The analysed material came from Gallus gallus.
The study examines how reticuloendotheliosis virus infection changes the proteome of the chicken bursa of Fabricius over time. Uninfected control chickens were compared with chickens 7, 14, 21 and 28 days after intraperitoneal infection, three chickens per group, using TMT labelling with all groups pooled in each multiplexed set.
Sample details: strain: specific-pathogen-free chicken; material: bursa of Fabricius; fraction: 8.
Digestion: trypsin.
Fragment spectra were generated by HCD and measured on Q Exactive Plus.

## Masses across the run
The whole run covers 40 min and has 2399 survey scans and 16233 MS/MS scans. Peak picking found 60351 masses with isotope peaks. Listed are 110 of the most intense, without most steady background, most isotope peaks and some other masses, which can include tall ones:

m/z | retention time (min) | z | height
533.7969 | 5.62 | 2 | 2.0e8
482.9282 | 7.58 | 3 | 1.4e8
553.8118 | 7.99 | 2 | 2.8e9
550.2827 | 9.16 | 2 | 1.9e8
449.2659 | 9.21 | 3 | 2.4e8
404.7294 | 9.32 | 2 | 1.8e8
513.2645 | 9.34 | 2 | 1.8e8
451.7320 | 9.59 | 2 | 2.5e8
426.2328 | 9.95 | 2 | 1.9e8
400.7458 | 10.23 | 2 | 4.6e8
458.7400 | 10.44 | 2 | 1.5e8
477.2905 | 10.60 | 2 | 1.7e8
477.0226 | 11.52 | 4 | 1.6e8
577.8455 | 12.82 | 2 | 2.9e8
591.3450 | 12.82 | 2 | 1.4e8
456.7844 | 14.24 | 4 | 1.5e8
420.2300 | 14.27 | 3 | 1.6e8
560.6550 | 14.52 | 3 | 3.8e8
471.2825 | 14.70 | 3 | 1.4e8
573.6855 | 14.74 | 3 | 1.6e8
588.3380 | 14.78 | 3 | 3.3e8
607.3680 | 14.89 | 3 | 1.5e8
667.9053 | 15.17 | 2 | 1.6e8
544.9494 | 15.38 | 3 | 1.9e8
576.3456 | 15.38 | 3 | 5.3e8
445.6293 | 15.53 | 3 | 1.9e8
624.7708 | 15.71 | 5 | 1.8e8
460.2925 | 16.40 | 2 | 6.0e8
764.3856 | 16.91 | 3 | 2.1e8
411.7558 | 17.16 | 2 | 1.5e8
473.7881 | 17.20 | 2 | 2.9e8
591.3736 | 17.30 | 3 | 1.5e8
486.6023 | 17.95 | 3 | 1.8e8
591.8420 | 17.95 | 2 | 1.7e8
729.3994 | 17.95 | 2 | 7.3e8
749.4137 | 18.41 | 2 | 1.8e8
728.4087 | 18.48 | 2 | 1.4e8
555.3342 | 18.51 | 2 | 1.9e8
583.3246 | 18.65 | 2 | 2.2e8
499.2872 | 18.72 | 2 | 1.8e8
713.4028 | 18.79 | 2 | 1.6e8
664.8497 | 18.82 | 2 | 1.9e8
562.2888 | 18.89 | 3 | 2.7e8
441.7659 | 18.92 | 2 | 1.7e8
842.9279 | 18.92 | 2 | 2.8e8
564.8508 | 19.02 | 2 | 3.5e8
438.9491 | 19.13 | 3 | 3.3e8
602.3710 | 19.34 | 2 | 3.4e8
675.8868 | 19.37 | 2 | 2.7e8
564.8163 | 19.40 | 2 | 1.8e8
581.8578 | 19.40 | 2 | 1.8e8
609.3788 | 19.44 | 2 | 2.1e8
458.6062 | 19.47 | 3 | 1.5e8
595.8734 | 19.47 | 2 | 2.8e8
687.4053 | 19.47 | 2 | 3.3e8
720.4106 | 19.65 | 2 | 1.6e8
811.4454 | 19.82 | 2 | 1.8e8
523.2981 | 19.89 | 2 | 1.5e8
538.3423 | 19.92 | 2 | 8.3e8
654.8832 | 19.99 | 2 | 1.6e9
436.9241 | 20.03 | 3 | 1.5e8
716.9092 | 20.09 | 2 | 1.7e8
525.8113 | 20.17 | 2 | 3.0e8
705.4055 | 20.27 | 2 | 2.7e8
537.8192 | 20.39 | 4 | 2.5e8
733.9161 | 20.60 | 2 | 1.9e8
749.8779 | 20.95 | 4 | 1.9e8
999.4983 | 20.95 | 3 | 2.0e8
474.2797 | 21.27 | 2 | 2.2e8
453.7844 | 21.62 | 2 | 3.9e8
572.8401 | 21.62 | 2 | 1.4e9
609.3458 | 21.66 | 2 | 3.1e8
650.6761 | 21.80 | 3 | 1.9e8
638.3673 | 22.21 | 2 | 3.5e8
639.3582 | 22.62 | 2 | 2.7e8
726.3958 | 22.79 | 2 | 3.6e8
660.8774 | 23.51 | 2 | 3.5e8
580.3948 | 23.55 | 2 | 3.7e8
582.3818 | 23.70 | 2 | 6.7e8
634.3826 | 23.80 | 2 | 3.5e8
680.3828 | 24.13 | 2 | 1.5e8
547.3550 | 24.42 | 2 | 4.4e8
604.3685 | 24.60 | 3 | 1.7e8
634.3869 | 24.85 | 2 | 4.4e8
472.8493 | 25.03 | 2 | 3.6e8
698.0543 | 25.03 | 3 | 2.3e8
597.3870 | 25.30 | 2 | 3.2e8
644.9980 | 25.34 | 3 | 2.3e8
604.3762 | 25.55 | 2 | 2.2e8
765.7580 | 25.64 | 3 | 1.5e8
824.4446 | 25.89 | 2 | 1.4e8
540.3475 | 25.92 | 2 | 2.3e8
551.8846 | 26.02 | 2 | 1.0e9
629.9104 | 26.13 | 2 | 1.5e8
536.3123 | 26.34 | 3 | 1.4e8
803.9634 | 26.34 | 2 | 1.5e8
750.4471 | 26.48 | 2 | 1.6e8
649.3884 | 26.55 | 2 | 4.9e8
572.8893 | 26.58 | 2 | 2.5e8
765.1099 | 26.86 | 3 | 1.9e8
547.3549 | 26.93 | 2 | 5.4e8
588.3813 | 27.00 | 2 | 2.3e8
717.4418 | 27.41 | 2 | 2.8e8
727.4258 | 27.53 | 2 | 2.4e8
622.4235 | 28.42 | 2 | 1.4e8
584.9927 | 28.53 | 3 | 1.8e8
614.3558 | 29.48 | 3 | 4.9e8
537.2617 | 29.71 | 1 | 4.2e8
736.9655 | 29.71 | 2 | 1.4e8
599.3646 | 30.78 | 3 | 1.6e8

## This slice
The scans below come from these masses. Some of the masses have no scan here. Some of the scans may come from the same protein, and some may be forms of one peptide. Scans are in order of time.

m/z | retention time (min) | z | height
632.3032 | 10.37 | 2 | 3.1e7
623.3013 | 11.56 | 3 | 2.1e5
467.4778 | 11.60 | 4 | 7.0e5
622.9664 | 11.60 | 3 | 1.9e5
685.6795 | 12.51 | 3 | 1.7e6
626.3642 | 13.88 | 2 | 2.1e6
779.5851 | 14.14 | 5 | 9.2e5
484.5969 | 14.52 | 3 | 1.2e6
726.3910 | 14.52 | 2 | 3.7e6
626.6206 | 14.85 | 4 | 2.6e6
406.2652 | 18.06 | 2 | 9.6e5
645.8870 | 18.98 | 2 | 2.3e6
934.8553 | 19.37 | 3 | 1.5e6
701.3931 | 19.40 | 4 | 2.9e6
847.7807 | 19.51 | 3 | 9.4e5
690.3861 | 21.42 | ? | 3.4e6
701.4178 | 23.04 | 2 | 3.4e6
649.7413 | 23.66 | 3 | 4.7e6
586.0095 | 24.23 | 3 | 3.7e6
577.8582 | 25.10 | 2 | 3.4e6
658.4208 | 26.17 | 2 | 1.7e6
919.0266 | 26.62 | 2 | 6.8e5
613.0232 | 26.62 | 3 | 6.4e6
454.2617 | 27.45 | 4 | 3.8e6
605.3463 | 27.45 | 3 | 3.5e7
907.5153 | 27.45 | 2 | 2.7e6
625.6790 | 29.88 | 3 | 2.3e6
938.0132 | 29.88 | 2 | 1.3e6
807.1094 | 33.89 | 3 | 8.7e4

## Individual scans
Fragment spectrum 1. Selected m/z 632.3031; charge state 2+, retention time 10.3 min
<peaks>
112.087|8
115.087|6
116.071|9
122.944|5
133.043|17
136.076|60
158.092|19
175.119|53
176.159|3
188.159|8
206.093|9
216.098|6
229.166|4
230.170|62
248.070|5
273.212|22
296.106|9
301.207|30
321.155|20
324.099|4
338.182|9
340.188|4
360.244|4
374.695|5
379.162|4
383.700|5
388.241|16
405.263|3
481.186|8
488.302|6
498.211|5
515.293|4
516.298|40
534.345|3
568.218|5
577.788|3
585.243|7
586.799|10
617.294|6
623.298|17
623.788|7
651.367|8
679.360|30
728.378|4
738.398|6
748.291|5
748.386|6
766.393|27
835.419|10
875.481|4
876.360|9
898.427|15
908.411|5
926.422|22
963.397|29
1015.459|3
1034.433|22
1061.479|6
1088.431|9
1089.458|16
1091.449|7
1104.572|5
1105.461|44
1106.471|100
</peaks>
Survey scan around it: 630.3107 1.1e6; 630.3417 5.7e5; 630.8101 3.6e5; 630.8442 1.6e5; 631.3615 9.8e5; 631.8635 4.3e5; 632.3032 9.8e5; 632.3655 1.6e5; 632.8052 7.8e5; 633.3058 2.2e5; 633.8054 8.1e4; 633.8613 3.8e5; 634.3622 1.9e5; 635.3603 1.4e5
Assignments: {"175.119": "y1 +R", "338.182": "y2 +Y", "498.211": "y3 +C(cam)", "585.243": "y4 +S", "876.360": "y6 +QY", "963.397": "y7 +S", "301.207": "b1 +(tmt)-A", "388.241": "b2 +S", "516.298": "b3 +Q", "679.360": "b4 +Y", "766.393": "b5 +S", "926.422": "b6 +C(cam)", "158.092": "y1-NH3", "321.155": "y2-NH3", "481.186": "y3-NH3", "568.218": "y4-NH3", "748.386": "b5-H2O", "908.411": "b6-H2O", "273.212": "a1", "360.244": "a2", "488.302": "a3", "651.367": "a4", "738.398": "a5", "898.427": "a6", "623.298": "parent-H2O++", "623.788": "parent-NH3++", "216.098": "SQ internal", "248.070": "SC(cam) internal", "296.106": "C(cam)Y-CO internal", "324.099": "C(cam)Y internal", "379.162": "SQY internal", "112.087": "imm(R-NH3)", "133.043": "imm(C(cam))", "136.076": "imm(Y)", "230.170": "whole tag"}
Match: (tmt)-ASQYSC(cam)YR [0.99]
Protein: Testin (TES, Q90YH9)

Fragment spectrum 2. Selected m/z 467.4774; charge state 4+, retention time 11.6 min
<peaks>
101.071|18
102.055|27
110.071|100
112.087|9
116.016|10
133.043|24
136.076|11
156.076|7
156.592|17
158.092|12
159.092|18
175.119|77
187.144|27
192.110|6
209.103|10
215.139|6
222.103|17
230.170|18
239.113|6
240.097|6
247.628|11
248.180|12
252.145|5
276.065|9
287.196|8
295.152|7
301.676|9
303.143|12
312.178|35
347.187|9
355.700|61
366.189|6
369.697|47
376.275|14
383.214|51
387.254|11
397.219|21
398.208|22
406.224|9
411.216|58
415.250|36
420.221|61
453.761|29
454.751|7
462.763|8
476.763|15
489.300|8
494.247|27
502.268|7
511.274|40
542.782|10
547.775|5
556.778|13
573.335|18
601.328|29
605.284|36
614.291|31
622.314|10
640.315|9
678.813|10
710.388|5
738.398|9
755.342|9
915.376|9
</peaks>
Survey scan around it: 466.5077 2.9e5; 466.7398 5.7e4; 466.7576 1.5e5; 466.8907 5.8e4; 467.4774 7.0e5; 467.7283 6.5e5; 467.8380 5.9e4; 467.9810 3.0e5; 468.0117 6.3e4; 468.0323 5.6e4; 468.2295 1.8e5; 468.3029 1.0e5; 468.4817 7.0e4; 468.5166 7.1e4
Assignments: {"175.119": "y1 +R", "312.178": "y2 +H", "156.592": "y2++", "383.214": "y3 +A", "192.110": "y3++", "511.274": "y4 +Q", "640.315": "y5 +E", "755.342": "y6 +D", "915.376": "y7 +C(cam)", "415.250": "b2 +(tmt)-GQ", "601.328": "b3 +W", "369.697": "b4++ +H", "420.221": "b5++ +T", "476.763": "b6++ +L", "556.778": "b7++ +C(cam)", "614.291": "b8++ +D", "678.813": "b9++ +E", "158.092": "y1-NH3", "295.152": "y2-NH3", "366.189": "y3-NH3", "494.247": "y4-NH3", "247.628": "y4-NH3++", "411.216": "b5-H2O++", "547.775": "b7-H2O++", "605.284": "b8-H2O++", "387.254": "a2", "573.335": "a3", "187.144": "TL-CO internal", "209.103": "AH internal", "215.139": "TL internal", "239.113": "HT internal", "276.065": "C(cam)D internal", "101.071": "imm(Q)", "102.055": "imm(E)", "110.071": "imm(H)", "112.087": "imm(R-NH3)", "133.043": "imm(C(cam))", "159.092": "imm(W)", "230.170": "whole tag"}
Match: (tmt)-GQWHTLC(cam)DEQAHR [0.99]
Protein: CD5 molecule (CD5, A0A8V0ZBF9)

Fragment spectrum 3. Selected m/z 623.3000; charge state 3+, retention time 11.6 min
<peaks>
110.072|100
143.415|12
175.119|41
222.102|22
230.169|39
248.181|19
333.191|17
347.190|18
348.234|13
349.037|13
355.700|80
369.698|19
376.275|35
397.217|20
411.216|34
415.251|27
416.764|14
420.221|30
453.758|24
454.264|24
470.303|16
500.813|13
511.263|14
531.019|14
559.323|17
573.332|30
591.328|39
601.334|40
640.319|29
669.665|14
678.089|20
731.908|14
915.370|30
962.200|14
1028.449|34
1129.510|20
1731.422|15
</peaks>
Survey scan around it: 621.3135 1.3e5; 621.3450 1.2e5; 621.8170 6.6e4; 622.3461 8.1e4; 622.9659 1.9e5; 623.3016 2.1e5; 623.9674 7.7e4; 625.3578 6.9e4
Assignments: {"175.119": "y1 +R", "640.319": "y5", "915.370": "y7 +C(cam)D", "1028.449": "y8 +L", "1129.510": "y9 +T", "415.251": "b2 +(tmt)-GQ", "601.334": "b3 +W", "369.698": "b4++ +H", "420.221": "b5++ +T", "411.216": "b5-H2O++", "573.332": "a3", "110.072": "imm(H)", "230.169": "whole tag"}
Match: (tmt)-GQWHTLC(cam)DEQAHR as its M+1 isotope [0.99]
Protein: CD5 molecule (CD5, A0A8V0ZBF9)

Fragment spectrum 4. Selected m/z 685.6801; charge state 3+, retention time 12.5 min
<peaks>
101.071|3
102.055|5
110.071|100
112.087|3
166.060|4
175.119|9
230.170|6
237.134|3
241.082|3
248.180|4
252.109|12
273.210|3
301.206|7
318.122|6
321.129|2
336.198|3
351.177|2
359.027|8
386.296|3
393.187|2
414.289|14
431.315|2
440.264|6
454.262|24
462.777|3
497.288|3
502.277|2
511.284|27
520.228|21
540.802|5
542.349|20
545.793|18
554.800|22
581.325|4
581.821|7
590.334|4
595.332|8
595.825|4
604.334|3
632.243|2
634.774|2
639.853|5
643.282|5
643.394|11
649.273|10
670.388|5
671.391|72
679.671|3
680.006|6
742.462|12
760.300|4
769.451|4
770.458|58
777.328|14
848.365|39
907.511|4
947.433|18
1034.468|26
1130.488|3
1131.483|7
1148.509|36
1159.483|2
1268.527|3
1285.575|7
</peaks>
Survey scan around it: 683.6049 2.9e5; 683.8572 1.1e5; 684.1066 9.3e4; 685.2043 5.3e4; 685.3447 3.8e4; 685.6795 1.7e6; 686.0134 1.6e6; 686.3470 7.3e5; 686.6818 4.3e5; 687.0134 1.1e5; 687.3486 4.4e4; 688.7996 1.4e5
Assignments: {"175.119": "y1 +R", "520.228": "y4 +GQC(cam)", "649.273": "y5 +E", "777.328": "y6 +Q", "848.365": "y7 +A", "947.433": "y8 +V", "1034.468": "y9 +S", "1148.509": "y10 +N", "1285.575": "y11 +H", "643.282": "y11++", "301.206": "b1 +(tmt)-A", "414.289": "b2 +I", "542.349": "b3 +Q", "671.391": "b4 +E", "770.458": "b5 +V", "907.511": "b6 +H", "454.262": "b6++", "511.284": "b7++ +N", "554.800": "b8++ +S", "604.334": "b9++ +V", "639.853": "b10++ +A", "318.122": "y2-NH3", "632.243": "y5-NH3", "760.300": "y6-NH3", "1130.488": "y10-H2O", "1131.483": "y10-NH3", "634.774": "y11-NH3++", "502.277": "b7-H2O++", "545.793": "b8-H2O++", "595.332": "b9-H2O++", "595.825": "b9-NH3++", "273.210": "a1", "386.296": "a2", "643.394": "a4", "742.462": "a5", "679.671": "parent-H2O+++", "680.006": "parent-NH3+++", "237.134": "VH internal", "252.109": "HN internal", "351.177": "VHN internal", "101.071": "imm(Q)", "102.055": "imm(E)", "110.071": "imm(H)", "112.087": "imm(R-NH3)", "230.170": "whole tag"}
Match: (tmt)-AIQEVHNSVAQEGQC(cam)R [0.99]
Protein: Ubiquitin carboxyl-terminal hydrolase (UCH-L1, A1IMF0)

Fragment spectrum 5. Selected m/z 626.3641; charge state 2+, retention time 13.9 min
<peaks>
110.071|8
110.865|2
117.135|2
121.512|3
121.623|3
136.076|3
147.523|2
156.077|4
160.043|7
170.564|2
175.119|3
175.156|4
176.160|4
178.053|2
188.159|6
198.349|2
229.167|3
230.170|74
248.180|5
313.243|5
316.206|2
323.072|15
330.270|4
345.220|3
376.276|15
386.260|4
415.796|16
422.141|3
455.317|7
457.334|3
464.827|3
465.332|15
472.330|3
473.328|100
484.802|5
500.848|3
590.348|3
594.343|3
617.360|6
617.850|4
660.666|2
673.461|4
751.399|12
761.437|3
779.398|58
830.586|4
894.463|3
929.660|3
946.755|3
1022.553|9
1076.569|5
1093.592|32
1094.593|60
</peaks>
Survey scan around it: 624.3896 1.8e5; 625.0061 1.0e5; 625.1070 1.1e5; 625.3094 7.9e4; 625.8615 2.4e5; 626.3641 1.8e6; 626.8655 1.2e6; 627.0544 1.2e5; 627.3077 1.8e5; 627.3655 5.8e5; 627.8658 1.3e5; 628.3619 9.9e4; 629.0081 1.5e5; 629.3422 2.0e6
Assignments: -
Match: none found

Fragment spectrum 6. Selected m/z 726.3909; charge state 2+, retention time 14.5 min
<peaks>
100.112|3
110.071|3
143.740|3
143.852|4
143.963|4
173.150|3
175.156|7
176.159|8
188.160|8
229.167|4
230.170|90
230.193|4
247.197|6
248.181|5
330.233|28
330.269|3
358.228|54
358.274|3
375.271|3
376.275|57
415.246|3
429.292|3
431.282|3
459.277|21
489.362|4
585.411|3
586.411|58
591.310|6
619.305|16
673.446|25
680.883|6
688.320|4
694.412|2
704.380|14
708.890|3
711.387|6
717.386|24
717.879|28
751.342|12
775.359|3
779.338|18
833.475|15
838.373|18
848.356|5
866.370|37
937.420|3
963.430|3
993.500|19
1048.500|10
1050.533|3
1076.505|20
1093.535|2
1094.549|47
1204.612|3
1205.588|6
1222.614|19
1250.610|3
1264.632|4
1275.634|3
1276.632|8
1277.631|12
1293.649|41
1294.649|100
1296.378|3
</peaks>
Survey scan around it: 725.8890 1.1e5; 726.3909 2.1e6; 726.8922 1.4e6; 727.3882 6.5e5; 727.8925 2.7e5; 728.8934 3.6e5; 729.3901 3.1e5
Assignments: {"376.275": "y1 +K(tmt)", "489.362": "y2 +L", "586.411": "y3 +P", "673.446": "y4 +S", "833.475": "y5 +C(cam)", "993.500": "y6 +C(cam)", "1094.549": "y7 +T", "358.228": "b1 +(tmt)-Q", "459.277": "b2 +T", "619.305": "b3 +C(cam)", "779.338": "b4 +C(cam)", "866.370": "b5 +S", "963.430": "b6 +P", "1076.505": "b7 +L", "848.356": "b5-H2O", "330.233": "a1", "431.282": "a2", "591.310": "a3", "751.342": "a4", "838.373": "a5", "717.386": "parent-H2O++", "717.879": "parent-NH3++", "230.170": "whole tag"}
Match: (tmt)-QTC(cam)C(cam)SPLK(tmt) [0.99]
Protein: Alpha1 integrin (O42094)

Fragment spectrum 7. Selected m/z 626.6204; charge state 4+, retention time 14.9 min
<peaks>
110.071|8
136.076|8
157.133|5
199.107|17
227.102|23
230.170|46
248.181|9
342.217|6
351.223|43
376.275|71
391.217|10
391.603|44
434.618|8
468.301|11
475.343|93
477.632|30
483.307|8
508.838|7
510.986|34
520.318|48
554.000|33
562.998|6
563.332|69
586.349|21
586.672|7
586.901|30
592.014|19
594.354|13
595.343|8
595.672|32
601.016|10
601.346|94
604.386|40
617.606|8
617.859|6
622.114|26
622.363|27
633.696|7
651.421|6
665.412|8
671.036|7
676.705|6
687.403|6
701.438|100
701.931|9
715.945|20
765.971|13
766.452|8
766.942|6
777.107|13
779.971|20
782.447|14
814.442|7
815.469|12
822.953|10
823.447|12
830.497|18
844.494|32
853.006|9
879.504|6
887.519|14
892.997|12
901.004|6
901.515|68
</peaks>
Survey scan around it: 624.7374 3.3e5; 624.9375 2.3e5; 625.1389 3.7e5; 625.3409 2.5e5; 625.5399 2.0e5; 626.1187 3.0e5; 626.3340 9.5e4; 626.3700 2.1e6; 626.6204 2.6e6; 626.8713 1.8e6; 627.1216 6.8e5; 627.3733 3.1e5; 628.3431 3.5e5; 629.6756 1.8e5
Assignments: {"376.275": "y1 +K(tmt)", "475.343": "y2 +V", "604.386": "y3 +E", "701.438": "y4 +P", "351.223": "y4++", "586.901": "b4++", "391.603": "b4+++", "651.421": "b5++ +E", "434.618": "b5+++", "715.945": "b6++ +E", "477.632": "b6+++", "779.971": "b7++ +Q", "520.318": "b7+++", "844.494": "b8++ +E", "563.332": "b8+++", "901.515": "b9++ +N", "601.346": "b9+++", "633.696": "b10+++ +P", "676.705": "b11+++ +E", "342.217": "y4-H2O++", "892.997": "b9-NH3++", "622.114": "parent-NH3++++", "199.107": "PE-CO internal", "227.102": "PE internal", "230.170": "whole tag", "622.363": "parent-NH3++++ 13C"}
Match: (tmt)-LK(tmt)K(tmt)DEEQENPEVK(tmt) as its M+1 isotope [0.99]
Protein: Zinc finger protein 609 (ZNF609, A0A8V0ZWE7)

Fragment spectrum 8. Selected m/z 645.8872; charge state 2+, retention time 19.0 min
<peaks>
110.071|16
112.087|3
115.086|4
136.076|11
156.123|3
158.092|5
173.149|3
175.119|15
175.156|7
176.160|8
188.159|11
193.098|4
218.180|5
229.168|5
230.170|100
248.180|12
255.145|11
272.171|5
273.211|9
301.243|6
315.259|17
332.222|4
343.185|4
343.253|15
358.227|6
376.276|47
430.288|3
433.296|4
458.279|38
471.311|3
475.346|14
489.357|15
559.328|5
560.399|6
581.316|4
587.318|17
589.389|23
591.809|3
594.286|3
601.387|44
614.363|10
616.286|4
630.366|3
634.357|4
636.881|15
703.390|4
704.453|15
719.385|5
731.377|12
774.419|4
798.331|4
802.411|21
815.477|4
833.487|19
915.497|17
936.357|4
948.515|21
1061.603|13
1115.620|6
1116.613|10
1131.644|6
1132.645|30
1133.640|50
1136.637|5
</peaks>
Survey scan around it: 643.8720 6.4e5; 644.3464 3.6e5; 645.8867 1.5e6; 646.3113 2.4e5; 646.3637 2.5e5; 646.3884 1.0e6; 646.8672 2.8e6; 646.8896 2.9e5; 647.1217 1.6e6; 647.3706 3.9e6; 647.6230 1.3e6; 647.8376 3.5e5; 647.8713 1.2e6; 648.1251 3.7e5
Assignments: {"376.276": "y1 +K(tmt)", "489.357": "y2 +L", "560.399": "y3 +A", "704.453": "y5 +GS", "833.487": "y6 +E", "948.515": "y7 +D", "343.253": "b1 +(tmt)-L", "458.279": "b2 +D", "587.318": "b3 +E", "731.377": "b5 +GS", "802.411": "b6 +A", "915.497": "b7 +L", "815.477": "y6-H2O", "315.259": "a1", "430.288": "a2", "559.328": "a3", "774.419": "a6", "636.881": "parent-H2O++", "230.170": "whole tag"}
Match: (tmt)-LDEGSALK(tmt) [0.99]
Protein: Ubiquitin carboxyl-terminal hydrolase (UCH-L1, A1IMF0)

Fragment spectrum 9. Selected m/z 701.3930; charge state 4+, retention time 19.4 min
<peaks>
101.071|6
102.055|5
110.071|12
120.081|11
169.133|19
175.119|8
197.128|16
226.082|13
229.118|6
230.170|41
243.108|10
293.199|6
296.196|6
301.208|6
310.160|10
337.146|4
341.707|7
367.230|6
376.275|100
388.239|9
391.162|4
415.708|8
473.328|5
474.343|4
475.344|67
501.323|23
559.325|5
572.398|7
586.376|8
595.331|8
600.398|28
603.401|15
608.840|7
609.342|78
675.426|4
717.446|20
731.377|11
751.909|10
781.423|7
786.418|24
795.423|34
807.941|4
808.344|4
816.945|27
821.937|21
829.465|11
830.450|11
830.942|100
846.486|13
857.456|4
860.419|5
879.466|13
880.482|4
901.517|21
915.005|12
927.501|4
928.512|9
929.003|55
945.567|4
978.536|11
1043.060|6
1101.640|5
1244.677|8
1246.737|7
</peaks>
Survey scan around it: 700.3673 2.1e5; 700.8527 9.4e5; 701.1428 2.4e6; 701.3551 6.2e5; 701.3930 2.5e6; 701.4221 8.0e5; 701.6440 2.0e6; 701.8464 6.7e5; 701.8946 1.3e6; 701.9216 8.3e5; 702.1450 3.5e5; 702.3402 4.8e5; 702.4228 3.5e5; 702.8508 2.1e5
Assignments: {"376.275": "y1 +K(tmt)", "475.344": "y2 +V", "603.401": "y3 +Q", "717.446": "y4 +N", "846.486": "y5 +E", "559.325": "b3 +(tmt)-SLE", "731.377": "b5 +GD", "860.419": "b6 +E", "609.342": "b7++ +K(tmt)", "751.909": "b10++ +PST", "795.423": "b11++ +S", "830.942": "b12++ +A", "879.466": "b13++ +P", "929.003": "b14++ +V", "978.536": "b15++ +V", "1043.060": "b16++ +E", "586.376": "y3-NH3", "829.465": "y5-NH3", "786.418": "b11-H2O++", "821.937": "b12-H2O++", "169.133": "PV-CO internal", "197.128": "PV internal", "229.118": "VE internal", "243.108": "NQ internal", "296.196": "PVV internal", "101.071": "imm(Q)", "102.055": "imm(E)", "230.170": "whole tag"}
Match: (tmt)-SLEGDEK(tmt)PSTSAPVVENQVK(tmt) as its M+1 isotope [0.99]
Protein: S1 RNA-binding domain-containing protein 1 (SRBD1, A0A8V0YZG8)

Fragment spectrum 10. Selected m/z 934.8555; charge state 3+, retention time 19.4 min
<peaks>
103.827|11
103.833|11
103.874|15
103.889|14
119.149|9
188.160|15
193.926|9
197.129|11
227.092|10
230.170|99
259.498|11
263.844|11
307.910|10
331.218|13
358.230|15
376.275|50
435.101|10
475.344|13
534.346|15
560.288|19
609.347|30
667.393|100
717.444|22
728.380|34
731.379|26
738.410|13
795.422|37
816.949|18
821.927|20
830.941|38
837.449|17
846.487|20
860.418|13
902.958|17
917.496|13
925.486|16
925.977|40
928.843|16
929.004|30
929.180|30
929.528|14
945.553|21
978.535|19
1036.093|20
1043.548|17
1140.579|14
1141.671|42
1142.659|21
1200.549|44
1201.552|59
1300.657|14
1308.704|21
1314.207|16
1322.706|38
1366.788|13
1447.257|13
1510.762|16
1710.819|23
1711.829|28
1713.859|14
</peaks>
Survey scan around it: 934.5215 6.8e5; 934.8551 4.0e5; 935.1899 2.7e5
Assignments: {"376.275": "y1 +K(tmt)", "475.344": "y2 +V", "717.444": "y4 +NQ", "846.487": "y5 +E", "945.553": "y6 +V", "1141.671": "y8 +PV", "1036.093": "y15++", "731.379": "b5", "860.418": "b6 +E", "609.347": "b7++ +K(tmt)", "795.422": "b11++", "830.941": "b12++ +A", "929.004": "b14++ +PV", "978.535": "b15++ +V", "928.843": "parent-NH3+++", "230.170": "whole tag", "929.180": "parent-NH3+++ 13C"}
Match: (tmt)-SLEGDEK(tmt)PSTSAPVVENQVK(tmt) as its M+1 isotope [0.99]
Protein: S1 RNA-binding domain-containing protein 1 (SRBD1, A0A8V0YZG8)

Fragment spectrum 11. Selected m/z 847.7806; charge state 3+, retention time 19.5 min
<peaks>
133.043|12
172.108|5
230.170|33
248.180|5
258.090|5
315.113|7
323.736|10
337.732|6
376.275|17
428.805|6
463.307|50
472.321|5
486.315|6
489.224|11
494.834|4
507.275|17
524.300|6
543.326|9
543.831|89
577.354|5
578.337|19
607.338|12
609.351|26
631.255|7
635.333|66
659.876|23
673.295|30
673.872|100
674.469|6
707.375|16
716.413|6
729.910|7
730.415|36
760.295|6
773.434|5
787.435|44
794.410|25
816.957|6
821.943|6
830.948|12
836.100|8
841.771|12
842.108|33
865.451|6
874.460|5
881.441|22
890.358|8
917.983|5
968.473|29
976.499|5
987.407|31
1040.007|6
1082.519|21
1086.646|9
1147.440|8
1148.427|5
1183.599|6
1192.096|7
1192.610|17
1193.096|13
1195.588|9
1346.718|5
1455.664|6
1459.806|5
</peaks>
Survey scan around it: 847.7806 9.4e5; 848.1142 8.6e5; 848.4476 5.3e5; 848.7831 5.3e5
Assignments: {"376.275": "y1 +K(tmt)", "463.307": "y2 +S", "578.337": "y3 +D", "707.375": "y4 +E", "794.410": "y5 +S", "881.441": "y6 +S", "968.473": "y7 +S", "1082.519": "y8 +N", "1195.588": "y9 +L", "1455.664": "y11 +ME", "674.469": "b2 +(tmt)-SK(tmt)", "337.732": "b2++", "486.315": "b5++ +PLS", "1086.646": "b6 +D", "543.831": "b6++", "609.351": "b7++ +M", "1346.718": "b8 +E", "673.872": "b8++", "1459.806": "b9 +L", "730.415": "b9++", "787.435": "b10++ +N", "830.948": "b11++ +S", "874.460": "b12++ +S", "917.983": "b13++ +S", "1040.007": "b15++ +ED", "821.943": "b11-H2O++", "865.451": "b12-H2O++", "841.771": "parent-H2O+++", "842.108": "parent-NH3+++", "230.170": "whole tag"}
Match: (tmt)-SK(tmt)PLSDMELNSSSEDSK(tmt) [0.99]
Protein: Zinc finger protein 609 (ZNF609, A0A8V0ZWE7)
Probable co-eluting peptide: (tmt)-GGYQPPFC(cam)EEC(cam)PGC(cam)PSPC(cam)GR [z=3] - y4 489.224, b3 507.275, b4 635.333, y8 890.358, y9 987.407, y10 1147.440

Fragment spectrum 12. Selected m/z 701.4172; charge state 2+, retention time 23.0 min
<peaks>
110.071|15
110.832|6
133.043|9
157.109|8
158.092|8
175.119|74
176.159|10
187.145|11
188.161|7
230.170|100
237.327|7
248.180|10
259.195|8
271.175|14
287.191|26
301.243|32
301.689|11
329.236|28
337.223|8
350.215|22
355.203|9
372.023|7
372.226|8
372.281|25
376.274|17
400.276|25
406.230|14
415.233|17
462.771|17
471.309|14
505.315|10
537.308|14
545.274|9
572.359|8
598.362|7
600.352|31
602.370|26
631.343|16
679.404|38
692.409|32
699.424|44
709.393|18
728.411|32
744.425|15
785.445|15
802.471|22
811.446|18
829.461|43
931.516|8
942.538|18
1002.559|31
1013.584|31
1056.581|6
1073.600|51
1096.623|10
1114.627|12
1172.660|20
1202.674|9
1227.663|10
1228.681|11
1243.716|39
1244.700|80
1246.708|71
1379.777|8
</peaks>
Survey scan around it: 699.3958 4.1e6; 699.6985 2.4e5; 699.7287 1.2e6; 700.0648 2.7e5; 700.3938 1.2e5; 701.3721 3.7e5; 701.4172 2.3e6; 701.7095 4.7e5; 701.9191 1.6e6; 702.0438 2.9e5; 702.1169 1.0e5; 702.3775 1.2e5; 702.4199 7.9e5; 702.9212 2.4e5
Assignments: {"175.119": "y1 +R", "802.471": "y7", "931.516": "y8 +E", "1002.559": "y9 +A", "287.191": "b1 +(tmt)-G", "400.276": "b2 +I", "471.309": "b3 +A", "600.352": "b4 +E", "728.411": "b5 +Q", "829.461": "b6 +T", "942.538": "b7 +I", "1013.584": "b8 +A", "1114.627": "b9 +T", "157.109": "y1-H2O", "158.092": "y1-NH3", "271.175": "y2-NH3", "372.226": "y3-NH3", "785.445": "y7-NH3", "811.446": "b6-H2O", "1096.623": "b9-H2O", "259.195": "a1", "372.281": "a2", "572.359": "a4", "692.409": "parent-H2O++", "230.170": "whole tag"}
Match: (tmt)-GIAEQTIATLR [0.99]
Protein: IQ motif containing GTPase activating protein 2 (IQGAP2, A0A8V0Y7K9)
Probable co-eluting peptide: (tmt)-LC(cam)QLC(cam)QGSGGIPPEK(tmt) [z=3] - y1 376.274, y2 505.315, y3 602.370, b3 631.343, y4 699.424, b4 744.425

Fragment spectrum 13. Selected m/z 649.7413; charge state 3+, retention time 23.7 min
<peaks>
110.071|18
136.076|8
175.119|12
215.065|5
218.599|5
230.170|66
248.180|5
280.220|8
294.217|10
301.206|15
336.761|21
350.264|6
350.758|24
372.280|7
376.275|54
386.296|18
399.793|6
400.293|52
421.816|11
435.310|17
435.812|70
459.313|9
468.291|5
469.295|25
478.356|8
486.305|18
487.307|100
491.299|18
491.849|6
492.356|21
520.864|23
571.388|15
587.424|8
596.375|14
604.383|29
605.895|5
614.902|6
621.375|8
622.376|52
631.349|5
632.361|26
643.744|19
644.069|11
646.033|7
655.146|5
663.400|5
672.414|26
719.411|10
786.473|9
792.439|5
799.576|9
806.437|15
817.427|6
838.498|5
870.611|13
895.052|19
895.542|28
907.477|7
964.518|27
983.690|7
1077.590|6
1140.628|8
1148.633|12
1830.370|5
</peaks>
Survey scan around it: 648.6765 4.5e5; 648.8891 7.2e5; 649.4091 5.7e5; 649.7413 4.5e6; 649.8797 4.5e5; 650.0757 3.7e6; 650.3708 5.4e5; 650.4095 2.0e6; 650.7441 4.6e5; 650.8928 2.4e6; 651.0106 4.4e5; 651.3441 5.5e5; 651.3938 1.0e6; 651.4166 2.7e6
Assignments: {"376.275": "y1 +K(tmt)", "491.299": "y2 +D", "604.383": "y3 +L", "719.411": "y4 +D", "806.437": "y5 +S", "907.477": "y6 +T", "964.518": "y7 +G", "1077.590": "y8 +I", "1148.633": "y9 +A", "587.424": "b1 +(tmt)-K(tmt)", "294.217": "b1++", "350.758": "b2++ +I", "799.576": "b3 +V", "400.293": "b3++", "870.611": "b4 +A", "435.812": "b4++", "983.690": "b5 +I", "492.356": "b5++", "520.864": "b6++ +G", "571.388": "b7++ +T", "614.902": "b8++ +S", "672.414": "b9++ +D", "786.473": "b11++ +LD", "605.895": "b8-H2O++", "643.744": "parent-H2O+++", "644.069": "parent-NH3+++", "230.170": "whole tag"}
Match: (tmt)-K(tmt)IVAIGTSDLDK(tmt) [0.99]
Protein: Glutamate--cysteine ligase regulatory subunit (RCJMB04_8g18, Q5ZL03)

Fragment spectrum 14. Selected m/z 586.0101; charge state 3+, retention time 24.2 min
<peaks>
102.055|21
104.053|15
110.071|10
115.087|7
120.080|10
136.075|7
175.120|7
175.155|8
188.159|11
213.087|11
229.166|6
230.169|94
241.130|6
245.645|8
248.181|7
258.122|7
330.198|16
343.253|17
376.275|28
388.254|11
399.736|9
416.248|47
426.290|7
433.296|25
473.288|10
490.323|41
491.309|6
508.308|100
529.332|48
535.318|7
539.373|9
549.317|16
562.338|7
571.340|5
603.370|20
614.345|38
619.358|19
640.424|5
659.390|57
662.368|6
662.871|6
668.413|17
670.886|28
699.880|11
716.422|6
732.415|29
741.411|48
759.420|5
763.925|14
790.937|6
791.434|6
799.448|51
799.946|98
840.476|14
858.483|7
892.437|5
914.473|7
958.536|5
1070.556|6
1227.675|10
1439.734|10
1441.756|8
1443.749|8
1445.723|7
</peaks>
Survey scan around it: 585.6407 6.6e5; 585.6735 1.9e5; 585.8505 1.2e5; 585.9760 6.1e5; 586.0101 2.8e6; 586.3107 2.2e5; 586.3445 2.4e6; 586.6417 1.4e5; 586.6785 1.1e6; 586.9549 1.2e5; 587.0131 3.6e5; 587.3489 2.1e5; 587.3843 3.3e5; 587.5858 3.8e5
Assignments: {"376.275": "y1 +K(tmt)", "433.296": "y2 +G", "562.338": "y3 +E", "659.390": "y4 +P", "330.198": "y4++", "508.308": "y7++ +VTR", "1227.675": "y9 +PD", "614.345": "y9++", "670.886": "y10++ +L", "416.248": "b1 +(tmt)-W", "529.332": "b2 +L", "741.411": "b4 +PD", "840.476": "b5 +V", "549.317": "b7++ +TR", "662.368": "b9++ +PE", "399.736": "y5-NH3++", "388.254": "a1", "213.087": "PD internal", "102.055": "imm(E)", "230.169": "whole tag", "662.871": "b9++ 13C"}
Match: (tmt)-WLPDVTRPEGK(tmt) [0.99]
Protein: Histone-binding protein RBBP4 (RBBP4, Q9W7I5)

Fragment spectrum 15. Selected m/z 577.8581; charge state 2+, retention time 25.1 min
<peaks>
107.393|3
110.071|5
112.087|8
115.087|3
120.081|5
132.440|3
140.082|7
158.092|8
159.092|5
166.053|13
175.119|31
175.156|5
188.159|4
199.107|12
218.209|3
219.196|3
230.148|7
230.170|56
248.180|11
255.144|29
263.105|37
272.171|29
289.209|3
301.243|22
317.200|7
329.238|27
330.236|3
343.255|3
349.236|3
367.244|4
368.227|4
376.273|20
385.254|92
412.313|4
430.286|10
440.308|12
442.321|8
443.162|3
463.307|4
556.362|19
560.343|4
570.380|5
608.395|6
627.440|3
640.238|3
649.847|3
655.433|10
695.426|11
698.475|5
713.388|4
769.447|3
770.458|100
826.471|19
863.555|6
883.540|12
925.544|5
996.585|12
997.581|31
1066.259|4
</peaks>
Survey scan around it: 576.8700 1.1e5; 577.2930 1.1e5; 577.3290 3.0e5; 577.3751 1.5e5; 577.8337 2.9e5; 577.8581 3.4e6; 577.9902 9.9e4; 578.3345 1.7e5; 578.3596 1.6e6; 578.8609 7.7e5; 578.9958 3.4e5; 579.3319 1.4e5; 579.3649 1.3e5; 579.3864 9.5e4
Assignments: {"175.119": "y1 +R", "272.171": "y2 +P", "385.254": "y3 +I", "713.388": "y6 +NVD", "826.471": "y7 +L", "329.238": "b1 +(tmt)-V", "442.321": "b2 +L", "556.362": "b3 +N", "655.433": "b4 +V", "770.458": "b5 +D", "883.540": "b6 +I", "158.092": "y1-NH3", "255.144": "y2-NH3", "367.244": "y3-H2O", "368.227": "y3-NH3", "301.243": "a1", "627.440": "a4", "112.087": "imm(R-NH3)", "230.170": "whole tag"}
Match: (tmt)-VLNVDIPR [0.99]
Protein: S1 RNA-binding domain-containing protein 1 (SRBD1, A0A8V0YZG8)

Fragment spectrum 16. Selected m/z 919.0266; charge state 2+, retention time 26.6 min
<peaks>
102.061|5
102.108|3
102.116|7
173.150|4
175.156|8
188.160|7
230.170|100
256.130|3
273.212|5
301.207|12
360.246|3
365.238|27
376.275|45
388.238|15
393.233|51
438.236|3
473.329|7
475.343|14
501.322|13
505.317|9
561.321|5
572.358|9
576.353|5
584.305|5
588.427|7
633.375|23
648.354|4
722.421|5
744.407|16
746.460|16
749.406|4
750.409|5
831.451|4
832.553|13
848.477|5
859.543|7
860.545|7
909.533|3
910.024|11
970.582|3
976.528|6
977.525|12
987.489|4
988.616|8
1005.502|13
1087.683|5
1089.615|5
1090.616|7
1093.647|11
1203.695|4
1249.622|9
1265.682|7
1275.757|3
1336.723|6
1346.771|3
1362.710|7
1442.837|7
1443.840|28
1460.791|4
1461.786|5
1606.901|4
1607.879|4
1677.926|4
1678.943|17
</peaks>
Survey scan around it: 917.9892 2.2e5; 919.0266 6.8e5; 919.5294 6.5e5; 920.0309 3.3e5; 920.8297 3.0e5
Assignments: {"376.275": "y1 +K(tmt)", "475.343": "y2 +V", "588.427": "y3 +I", "832.553": "y5 +PF", "1093.647": "y8 +SSS", "1265.682": "y10 +GD", "1336.723": "y11 +A", "301.207": "b1 +(tmt)-A", "388.238": "b2 +S", "501.322": "b3 +I", "572.358": "b4 +A", "744.407": "b6 +GD", "1005.502": "b9 +SSS", "1249.622": "b11 +PF", "1362.710": "b12 +I", "1461.786": "b13 +V", "987.489": "b9-H2O", "273.212": "a1", "360.246": "a2", "473.329": "a3", "910.024": "parent-H2O++", "230.170": "whole tag"}
Match: (tmt)-ASIAGDSSSPFIVK(tmt) [0.99]
Protein: Alpha1 integrin (O42094)
Probable co-eluting peptide: (tmt)-YPASTVQILGAEK(tmt) [z=2] - y2 505.317, b3 561.321, y3 576.353, y4 633.375, b4 648.354, y5 746.460, b5 749.406, y6 859.543, b7 976.528, b8 1089.615, y12 1442.837

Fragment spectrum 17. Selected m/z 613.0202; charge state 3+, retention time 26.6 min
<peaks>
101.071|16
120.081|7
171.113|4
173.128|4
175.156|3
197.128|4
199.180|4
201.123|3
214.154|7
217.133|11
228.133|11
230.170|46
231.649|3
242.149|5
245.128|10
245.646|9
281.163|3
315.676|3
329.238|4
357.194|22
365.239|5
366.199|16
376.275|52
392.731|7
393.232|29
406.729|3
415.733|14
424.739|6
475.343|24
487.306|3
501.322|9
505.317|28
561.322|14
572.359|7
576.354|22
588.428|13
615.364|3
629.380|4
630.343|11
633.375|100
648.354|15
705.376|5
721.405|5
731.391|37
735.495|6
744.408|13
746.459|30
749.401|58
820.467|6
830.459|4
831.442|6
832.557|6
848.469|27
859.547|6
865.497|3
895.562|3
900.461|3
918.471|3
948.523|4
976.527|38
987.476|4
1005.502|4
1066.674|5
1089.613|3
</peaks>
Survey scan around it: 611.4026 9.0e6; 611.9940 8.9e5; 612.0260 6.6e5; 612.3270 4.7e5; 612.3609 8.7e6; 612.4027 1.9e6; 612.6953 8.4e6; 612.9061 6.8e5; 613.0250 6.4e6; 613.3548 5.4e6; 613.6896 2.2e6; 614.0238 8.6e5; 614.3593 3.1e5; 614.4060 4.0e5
Same neutral mass as scan 16, in a different charge state and at about the same time. Shared peaks include that scan's b3, b4, b6, b9, y1, y2 and y3.
Assignments: {"376.275": "y1 +K(tmt)", "475.343": "y2 +V", "588.428": "y3 +I", "735.495": "y4 +F", "501.322": "b3 +(tmt)-ASI", "572.359": "b4 +A", "629.380": "b5 +G", "744.408": "b6 +D", "831.442": "b7 +S", "918.471": "b8 +S", "1005.502": "b9 +S", "900.461": "b8-H2O", "120.081": "imm(F)", "230.170": "whole tag"}
Match: (tmt)-ASIAGDSSSPFIVK(tmt) [0.99]
Protein: Alpha1 integrin (O42094)
Probable co-eluting peptide: (tmt)-YPASTVQILGAEK(tmt) [z=3] - y2 505.317, b3 561.322, y3 576.354, y4 633.375, b4 648.354, y5 746.459, b5 749.401, b6 848.469, y6 859.547, b7 976.527, b8 1089.613

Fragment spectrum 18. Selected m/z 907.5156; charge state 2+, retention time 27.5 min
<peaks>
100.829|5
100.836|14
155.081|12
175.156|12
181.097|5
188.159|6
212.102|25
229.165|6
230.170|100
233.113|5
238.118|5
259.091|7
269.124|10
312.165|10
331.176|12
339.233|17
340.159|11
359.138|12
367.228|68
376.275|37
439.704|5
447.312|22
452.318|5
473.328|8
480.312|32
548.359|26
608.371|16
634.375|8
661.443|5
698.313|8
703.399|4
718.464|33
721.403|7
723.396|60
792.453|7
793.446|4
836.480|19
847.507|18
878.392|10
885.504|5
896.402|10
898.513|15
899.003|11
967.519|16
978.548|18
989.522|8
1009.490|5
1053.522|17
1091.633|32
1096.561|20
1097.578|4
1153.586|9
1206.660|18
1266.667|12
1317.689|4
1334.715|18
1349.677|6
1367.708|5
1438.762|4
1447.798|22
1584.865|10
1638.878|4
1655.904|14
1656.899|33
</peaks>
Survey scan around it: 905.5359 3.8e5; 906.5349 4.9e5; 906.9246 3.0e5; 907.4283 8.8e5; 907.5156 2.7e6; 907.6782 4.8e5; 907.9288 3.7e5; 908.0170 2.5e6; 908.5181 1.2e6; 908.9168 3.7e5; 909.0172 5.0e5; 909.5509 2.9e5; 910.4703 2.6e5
Assignments: {"376.275": "y1 +K(tmt)", "447.312": "y2 +A", "548.359": "y3 +T", "661.443": "y4 +L", "718.464": "y5 +G", "847.507": "y6 +E", "978.548": "y7 +M", "1091.633": "y8 +L", "1206.660": "y9 +D", "1334.715": "y10 +Q", "1447.798": "y11 +L", "367.228": "b1 +(tmt)-H", "480.312": "b2 +L", "608.371": "b3 +Q", "723.396": "b4 +D", "836.480": "b5 +L", "967.519": "b6 +M", "1096.561": "b7 +E", "1153.586": "b8 +G", "1266.667": "b9 +L", "1367.708": "b10 +T", "1438.762": "b11 +A", "1317.689": "y10-NH3", "339.233": "a1", "452.318": "a2", "898.513": "parent-H2O++", "899.003": "parent-NH3++", "230.170": "whole tag"}
Match: (tmt)-HLQDLMEGLTAK(tmt) [0.99]
Protein: DNA topoisomerase I (P79994)

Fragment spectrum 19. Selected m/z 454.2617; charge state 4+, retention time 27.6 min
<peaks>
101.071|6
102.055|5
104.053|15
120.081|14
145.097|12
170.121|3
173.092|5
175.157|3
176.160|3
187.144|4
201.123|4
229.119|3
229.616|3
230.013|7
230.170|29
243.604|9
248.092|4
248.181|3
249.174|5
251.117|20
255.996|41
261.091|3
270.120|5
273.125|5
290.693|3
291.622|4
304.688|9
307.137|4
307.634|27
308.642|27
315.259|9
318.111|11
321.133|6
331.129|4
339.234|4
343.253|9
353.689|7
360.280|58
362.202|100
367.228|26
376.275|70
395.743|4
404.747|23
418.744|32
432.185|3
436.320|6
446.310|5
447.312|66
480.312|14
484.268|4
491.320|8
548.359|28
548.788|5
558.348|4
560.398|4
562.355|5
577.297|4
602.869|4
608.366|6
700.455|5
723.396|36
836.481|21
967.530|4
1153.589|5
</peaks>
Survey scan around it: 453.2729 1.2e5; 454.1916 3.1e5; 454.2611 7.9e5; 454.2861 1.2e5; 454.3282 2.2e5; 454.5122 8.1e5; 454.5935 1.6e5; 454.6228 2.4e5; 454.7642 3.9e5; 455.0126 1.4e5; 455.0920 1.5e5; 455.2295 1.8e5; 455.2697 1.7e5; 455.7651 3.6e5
Same neutral mass as scan 18, at another charge and at about the same time. The peaks in common include scan 18's b3, b4, b5, b6, b8, y1, y2 and y3.
Assignments: {"376.275": "y1 +K(tmt)", "447.312": "y2 +A", "548.359": "y3 +T", "367.228": "b1 +(tmt)-H", "480.312": "b2 +L", "608.366": "b3 +Q", "304.688": "b3++", "723.396": "b4 +D", "362.202": "b4++", "836.481": "b5 +L", "418.744": "b5++", "967.530": "b6 +M", "484.268": "b6++", "548.788": "b7++ +E", "1153.589": "b8 +G", "577.297": "b8++", "700.455": "y5-H2O", "353.689": "b4-NH3++", "339.234": "a1", "145.097": "TA-CO internal", "173.092": "TA internal", "201.123": "DL-CO internal", "229.119": "DL internal", "261.091": "ME internal", "318.111": "MEG internal", "101.071": "imm(Q)", "102.055": "imm(E)", "104.053": "imm(M)", "230.170": "whole tag"}
Match: (tmt)-HLQDLMEGLTAK(tmt) [0.99]
Protein: DNA topoisomerase I (P79994)

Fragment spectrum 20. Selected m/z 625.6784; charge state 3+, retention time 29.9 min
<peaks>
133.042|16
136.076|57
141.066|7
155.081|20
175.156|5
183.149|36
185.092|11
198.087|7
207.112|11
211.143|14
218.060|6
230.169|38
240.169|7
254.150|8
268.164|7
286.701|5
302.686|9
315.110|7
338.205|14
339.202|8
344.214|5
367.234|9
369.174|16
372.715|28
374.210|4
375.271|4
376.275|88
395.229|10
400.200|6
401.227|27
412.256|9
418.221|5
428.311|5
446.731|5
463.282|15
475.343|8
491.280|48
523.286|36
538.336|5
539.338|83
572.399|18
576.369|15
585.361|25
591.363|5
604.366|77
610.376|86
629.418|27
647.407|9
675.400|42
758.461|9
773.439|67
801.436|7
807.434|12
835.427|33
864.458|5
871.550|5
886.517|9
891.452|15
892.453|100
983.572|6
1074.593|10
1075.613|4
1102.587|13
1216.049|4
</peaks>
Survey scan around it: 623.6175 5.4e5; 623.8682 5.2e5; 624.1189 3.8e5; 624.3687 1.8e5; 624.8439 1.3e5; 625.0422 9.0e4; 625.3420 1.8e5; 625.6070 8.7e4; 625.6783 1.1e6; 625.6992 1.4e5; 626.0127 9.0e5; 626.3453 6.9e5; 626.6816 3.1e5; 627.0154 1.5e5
Assignments: {"376.275": "y1 +K(tmt)", "539.338": "y2 +Y", "610.376": "y3 +A", "773.439": "y4 +Y", "886.517": "y5 +L", "983.572": "y6 +P", "344.214": "b2 +(tmt)-GG", "491.280": "b3 +F", "604.366": "b4 +L", "675.400": "b5 +A", "835.427": "b6 +C(cam)", "892.453": "b7 +G", "1102.587": "b9 +PL", "463.282": "a3", "576.369": "a4", "647.407": "a5", "807.434": "a6", "864.458": "a7", "1074.593": "a9", "155.081": "GP internal", "183.149": "PL-CO internal", "211.143": "PL internal", "218.060": "C(cam)G internal", "268.164": "GPL internal", "315.110": "C(cam)GP internal", "133.042": "imm(C(cam))", "136.076": "imm(Y)", "230.169": "whole tag"}
Match: (tmt)-GGFLAC(cam)GPLYAYK(tmt) [0.99]
Protein: Alpha1 integrin (O42094)

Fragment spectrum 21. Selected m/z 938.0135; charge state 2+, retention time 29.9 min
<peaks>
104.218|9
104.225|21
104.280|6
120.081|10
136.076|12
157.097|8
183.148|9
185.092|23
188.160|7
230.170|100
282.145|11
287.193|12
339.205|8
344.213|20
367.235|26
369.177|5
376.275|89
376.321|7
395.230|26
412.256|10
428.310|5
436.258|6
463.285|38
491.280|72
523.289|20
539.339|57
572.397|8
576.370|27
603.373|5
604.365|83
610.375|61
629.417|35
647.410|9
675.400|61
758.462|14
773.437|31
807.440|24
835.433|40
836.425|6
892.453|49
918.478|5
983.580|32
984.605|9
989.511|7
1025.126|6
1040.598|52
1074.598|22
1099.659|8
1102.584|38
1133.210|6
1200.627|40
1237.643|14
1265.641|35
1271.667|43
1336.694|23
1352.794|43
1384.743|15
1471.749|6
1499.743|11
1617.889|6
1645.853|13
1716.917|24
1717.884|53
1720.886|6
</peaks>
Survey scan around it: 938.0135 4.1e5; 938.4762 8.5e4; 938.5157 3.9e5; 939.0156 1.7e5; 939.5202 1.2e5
Same neutral mass as scan 20, in a different charge state and at about the same time. Recurring here: scan 20's b6, b7, b9, y1, y2, y3, y4 and y6.
Assignments: {"376.275": "y1 +K(tmt)", "539.339": "y2 +Y", "610.375": "y3 +A", "773.437": "y4 +Y", "983.580": "y6 +PL", "1040.598": "y7 +G", "1200.627": "y8 +C(cam)", "1271.667": "y9 +A", "1384.743": "y10 +L", "287.193": "b1 +(tmt)-G", "344.213": "b2 +G", "491.280": "b3 +F", "604.365": "b4 +L", "675.400": "b5 +A", "835.433": "b6 +C(cam)", "892.453": "b7 +G", "989.511": "b8 +P", "1102.584": "b9 +L", "1265.641": "b10 +Y", "1336.694": "b11 +A", "1499.743": "b12 +Y", "463.285": "a3", "576.370": "a4", "647.410": "a5", "807.440": "a6", "1074.598": "a9", "120.081": "imm(F)", "136.076": "imm(Y)", "230.170": "whole tag"}
Match: (tmt)-GGFLAC(cam)GPLYAYK(tmt) [0.99]
Protein: Alpha1 integrin (O42094)

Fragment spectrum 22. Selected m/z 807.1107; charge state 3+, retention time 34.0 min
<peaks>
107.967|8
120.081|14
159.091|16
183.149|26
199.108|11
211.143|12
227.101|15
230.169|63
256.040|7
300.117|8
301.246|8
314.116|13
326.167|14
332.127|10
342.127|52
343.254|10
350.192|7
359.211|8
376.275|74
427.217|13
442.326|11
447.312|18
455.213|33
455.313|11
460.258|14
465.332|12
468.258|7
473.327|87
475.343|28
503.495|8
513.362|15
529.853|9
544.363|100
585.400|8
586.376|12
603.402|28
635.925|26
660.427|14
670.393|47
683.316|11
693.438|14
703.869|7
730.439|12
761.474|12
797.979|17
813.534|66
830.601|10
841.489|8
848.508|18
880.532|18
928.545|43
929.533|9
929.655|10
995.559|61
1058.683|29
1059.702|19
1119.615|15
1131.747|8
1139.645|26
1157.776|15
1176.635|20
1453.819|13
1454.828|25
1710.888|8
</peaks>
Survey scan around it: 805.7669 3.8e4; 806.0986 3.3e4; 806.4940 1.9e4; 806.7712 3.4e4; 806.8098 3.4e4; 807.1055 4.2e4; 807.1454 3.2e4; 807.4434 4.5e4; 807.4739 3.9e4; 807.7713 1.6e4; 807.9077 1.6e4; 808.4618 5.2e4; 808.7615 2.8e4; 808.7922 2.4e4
Assignments: -
Match: no peptide assigned

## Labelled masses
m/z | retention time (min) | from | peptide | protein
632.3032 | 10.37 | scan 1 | (tmt)-ASQYSC(cam)YR | TES
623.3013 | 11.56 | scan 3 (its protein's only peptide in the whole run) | (tmt)-GQWHTLC(cam)DEQAHR as its M+1 isotope | CD5 (rests on one peptide)
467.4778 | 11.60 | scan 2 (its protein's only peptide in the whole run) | (tmt)-GQWHTLC(cam)DEQAHR | CD5 (rests on one peptide)
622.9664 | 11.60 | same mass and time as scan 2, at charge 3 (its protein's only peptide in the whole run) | (tmt)-GQWHTLC(cam)DEQAHR | CD5 (rests on one peptide)
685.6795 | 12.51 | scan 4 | (tmt)-AIQEVHNSVAQEGQC(cam)R | UCH-L1
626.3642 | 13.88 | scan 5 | unassigned | -
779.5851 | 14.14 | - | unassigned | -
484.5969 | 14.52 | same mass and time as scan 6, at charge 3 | (tmt)-QTC(cam)C(cam)SPLK(tmt) | Alpha1 integrin (O42094)
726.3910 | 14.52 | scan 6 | (tmt)-QTC(cam)C(cam)SPLK(tmt) | Alpha1 integrin (O42094)
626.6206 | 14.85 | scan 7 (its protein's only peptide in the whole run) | (tmt)-LK(tmt)K(tmt)DEEQENPEVK(tmt) as its M+1 isotope | ZNF609 (rests on one peptide)
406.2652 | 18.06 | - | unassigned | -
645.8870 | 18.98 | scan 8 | (tmt)-LDEGSALK(tmt) | UCH-L1
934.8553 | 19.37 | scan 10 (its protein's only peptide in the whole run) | (tmt)-SLEGDEK(tmt)PSTSAPVVENQVK(tmt) as its M+1 isotope | SRBD1 (rests on one peptide)
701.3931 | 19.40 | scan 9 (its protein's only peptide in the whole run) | (tmt)-SLEGDEK(tmt)PSTSAPVVENQVK(tmt) as its M+1 isotope | SRBD1 (rests on one peptide)
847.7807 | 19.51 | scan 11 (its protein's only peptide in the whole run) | (tmt)-SK(tmt)PLSDMELNSSSEDSK(tmt) | ZNF609 (rests on one peptide)
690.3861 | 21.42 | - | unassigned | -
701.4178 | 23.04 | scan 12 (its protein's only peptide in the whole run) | (tmt)-GIAEQTIATLR | IQGAP2 (rests on one peptide)
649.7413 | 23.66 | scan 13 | (tmt)-K(tmt)IVAIGTSDLDK(tmt) | Glutamate--cysteine ligase regulatory subunit (Q5ZL03)
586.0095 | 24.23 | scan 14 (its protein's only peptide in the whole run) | (tmt)-WLPDVTRPEGK(tmt) | RBBP4 (rests on one peptide)
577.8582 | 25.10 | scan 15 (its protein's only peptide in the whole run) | (tmt)-VLNVDIPR | SRBD1 (rests on one peptide)
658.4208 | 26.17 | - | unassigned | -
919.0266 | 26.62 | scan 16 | (tmt)-ASIAGDSSSPFIVK(tmt) | Alpha1 integrin (O42094)
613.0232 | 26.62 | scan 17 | (tmt)-ASIAGDSSSPFIVK(tmt) | Alpha1 integrin (O42094)
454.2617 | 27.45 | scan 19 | (tmt)-HLQDLMEGLTAK(tmt) | DNA topoisomerase I (P79994)
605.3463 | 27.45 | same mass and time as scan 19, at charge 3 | (tmt)-HLQDLMEGLTAK(tmt) | DNA topoisomerase I (P79994)
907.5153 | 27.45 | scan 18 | (tmt)-HLQDLMEGLTAK(tmt) | DNA topoisomerase I (P79994)
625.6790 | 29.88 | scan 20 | (tmt)-GGFLAC(cam)GPLYAYK(tmt) | Alpha1 integrin (O42094)
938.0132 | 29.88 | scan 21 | (tmt)-GGFLAC(cam)GPLYAYK(tmt) | Alpha1 integrin (O42094)
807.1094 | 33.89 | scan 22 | unassigned | -

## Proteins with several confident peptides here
- Scans 4 and 8: 2 peptides of Ubiquitin carboxyl-terminal hydrolase (UCH-L1, A1IMF0). These scans cover residues 108-115 and 138-153 of its 224 residues.
- Scans 6, 16, 17, 20 and 21: 3 peptides of Alpha1 integrin (O42094). These scans cover residues 114-126, 536-543 and 811-824 of its 1171 residues.
- Scans 7 and 11: 2 peptides of Zinc finger protein 609 (ZNF609, A0A8V0ZWE7). These scans cover residues 443-459 and 927-939 of its 1416 residues.
- Scans 9, 10 and 15: 2 peptides of S1 RNA-binding domain-containing protein 1 (SRBD1, A0A8V0YZG8). These scans cover residues 136-155 and 962-969 of its 980 residues.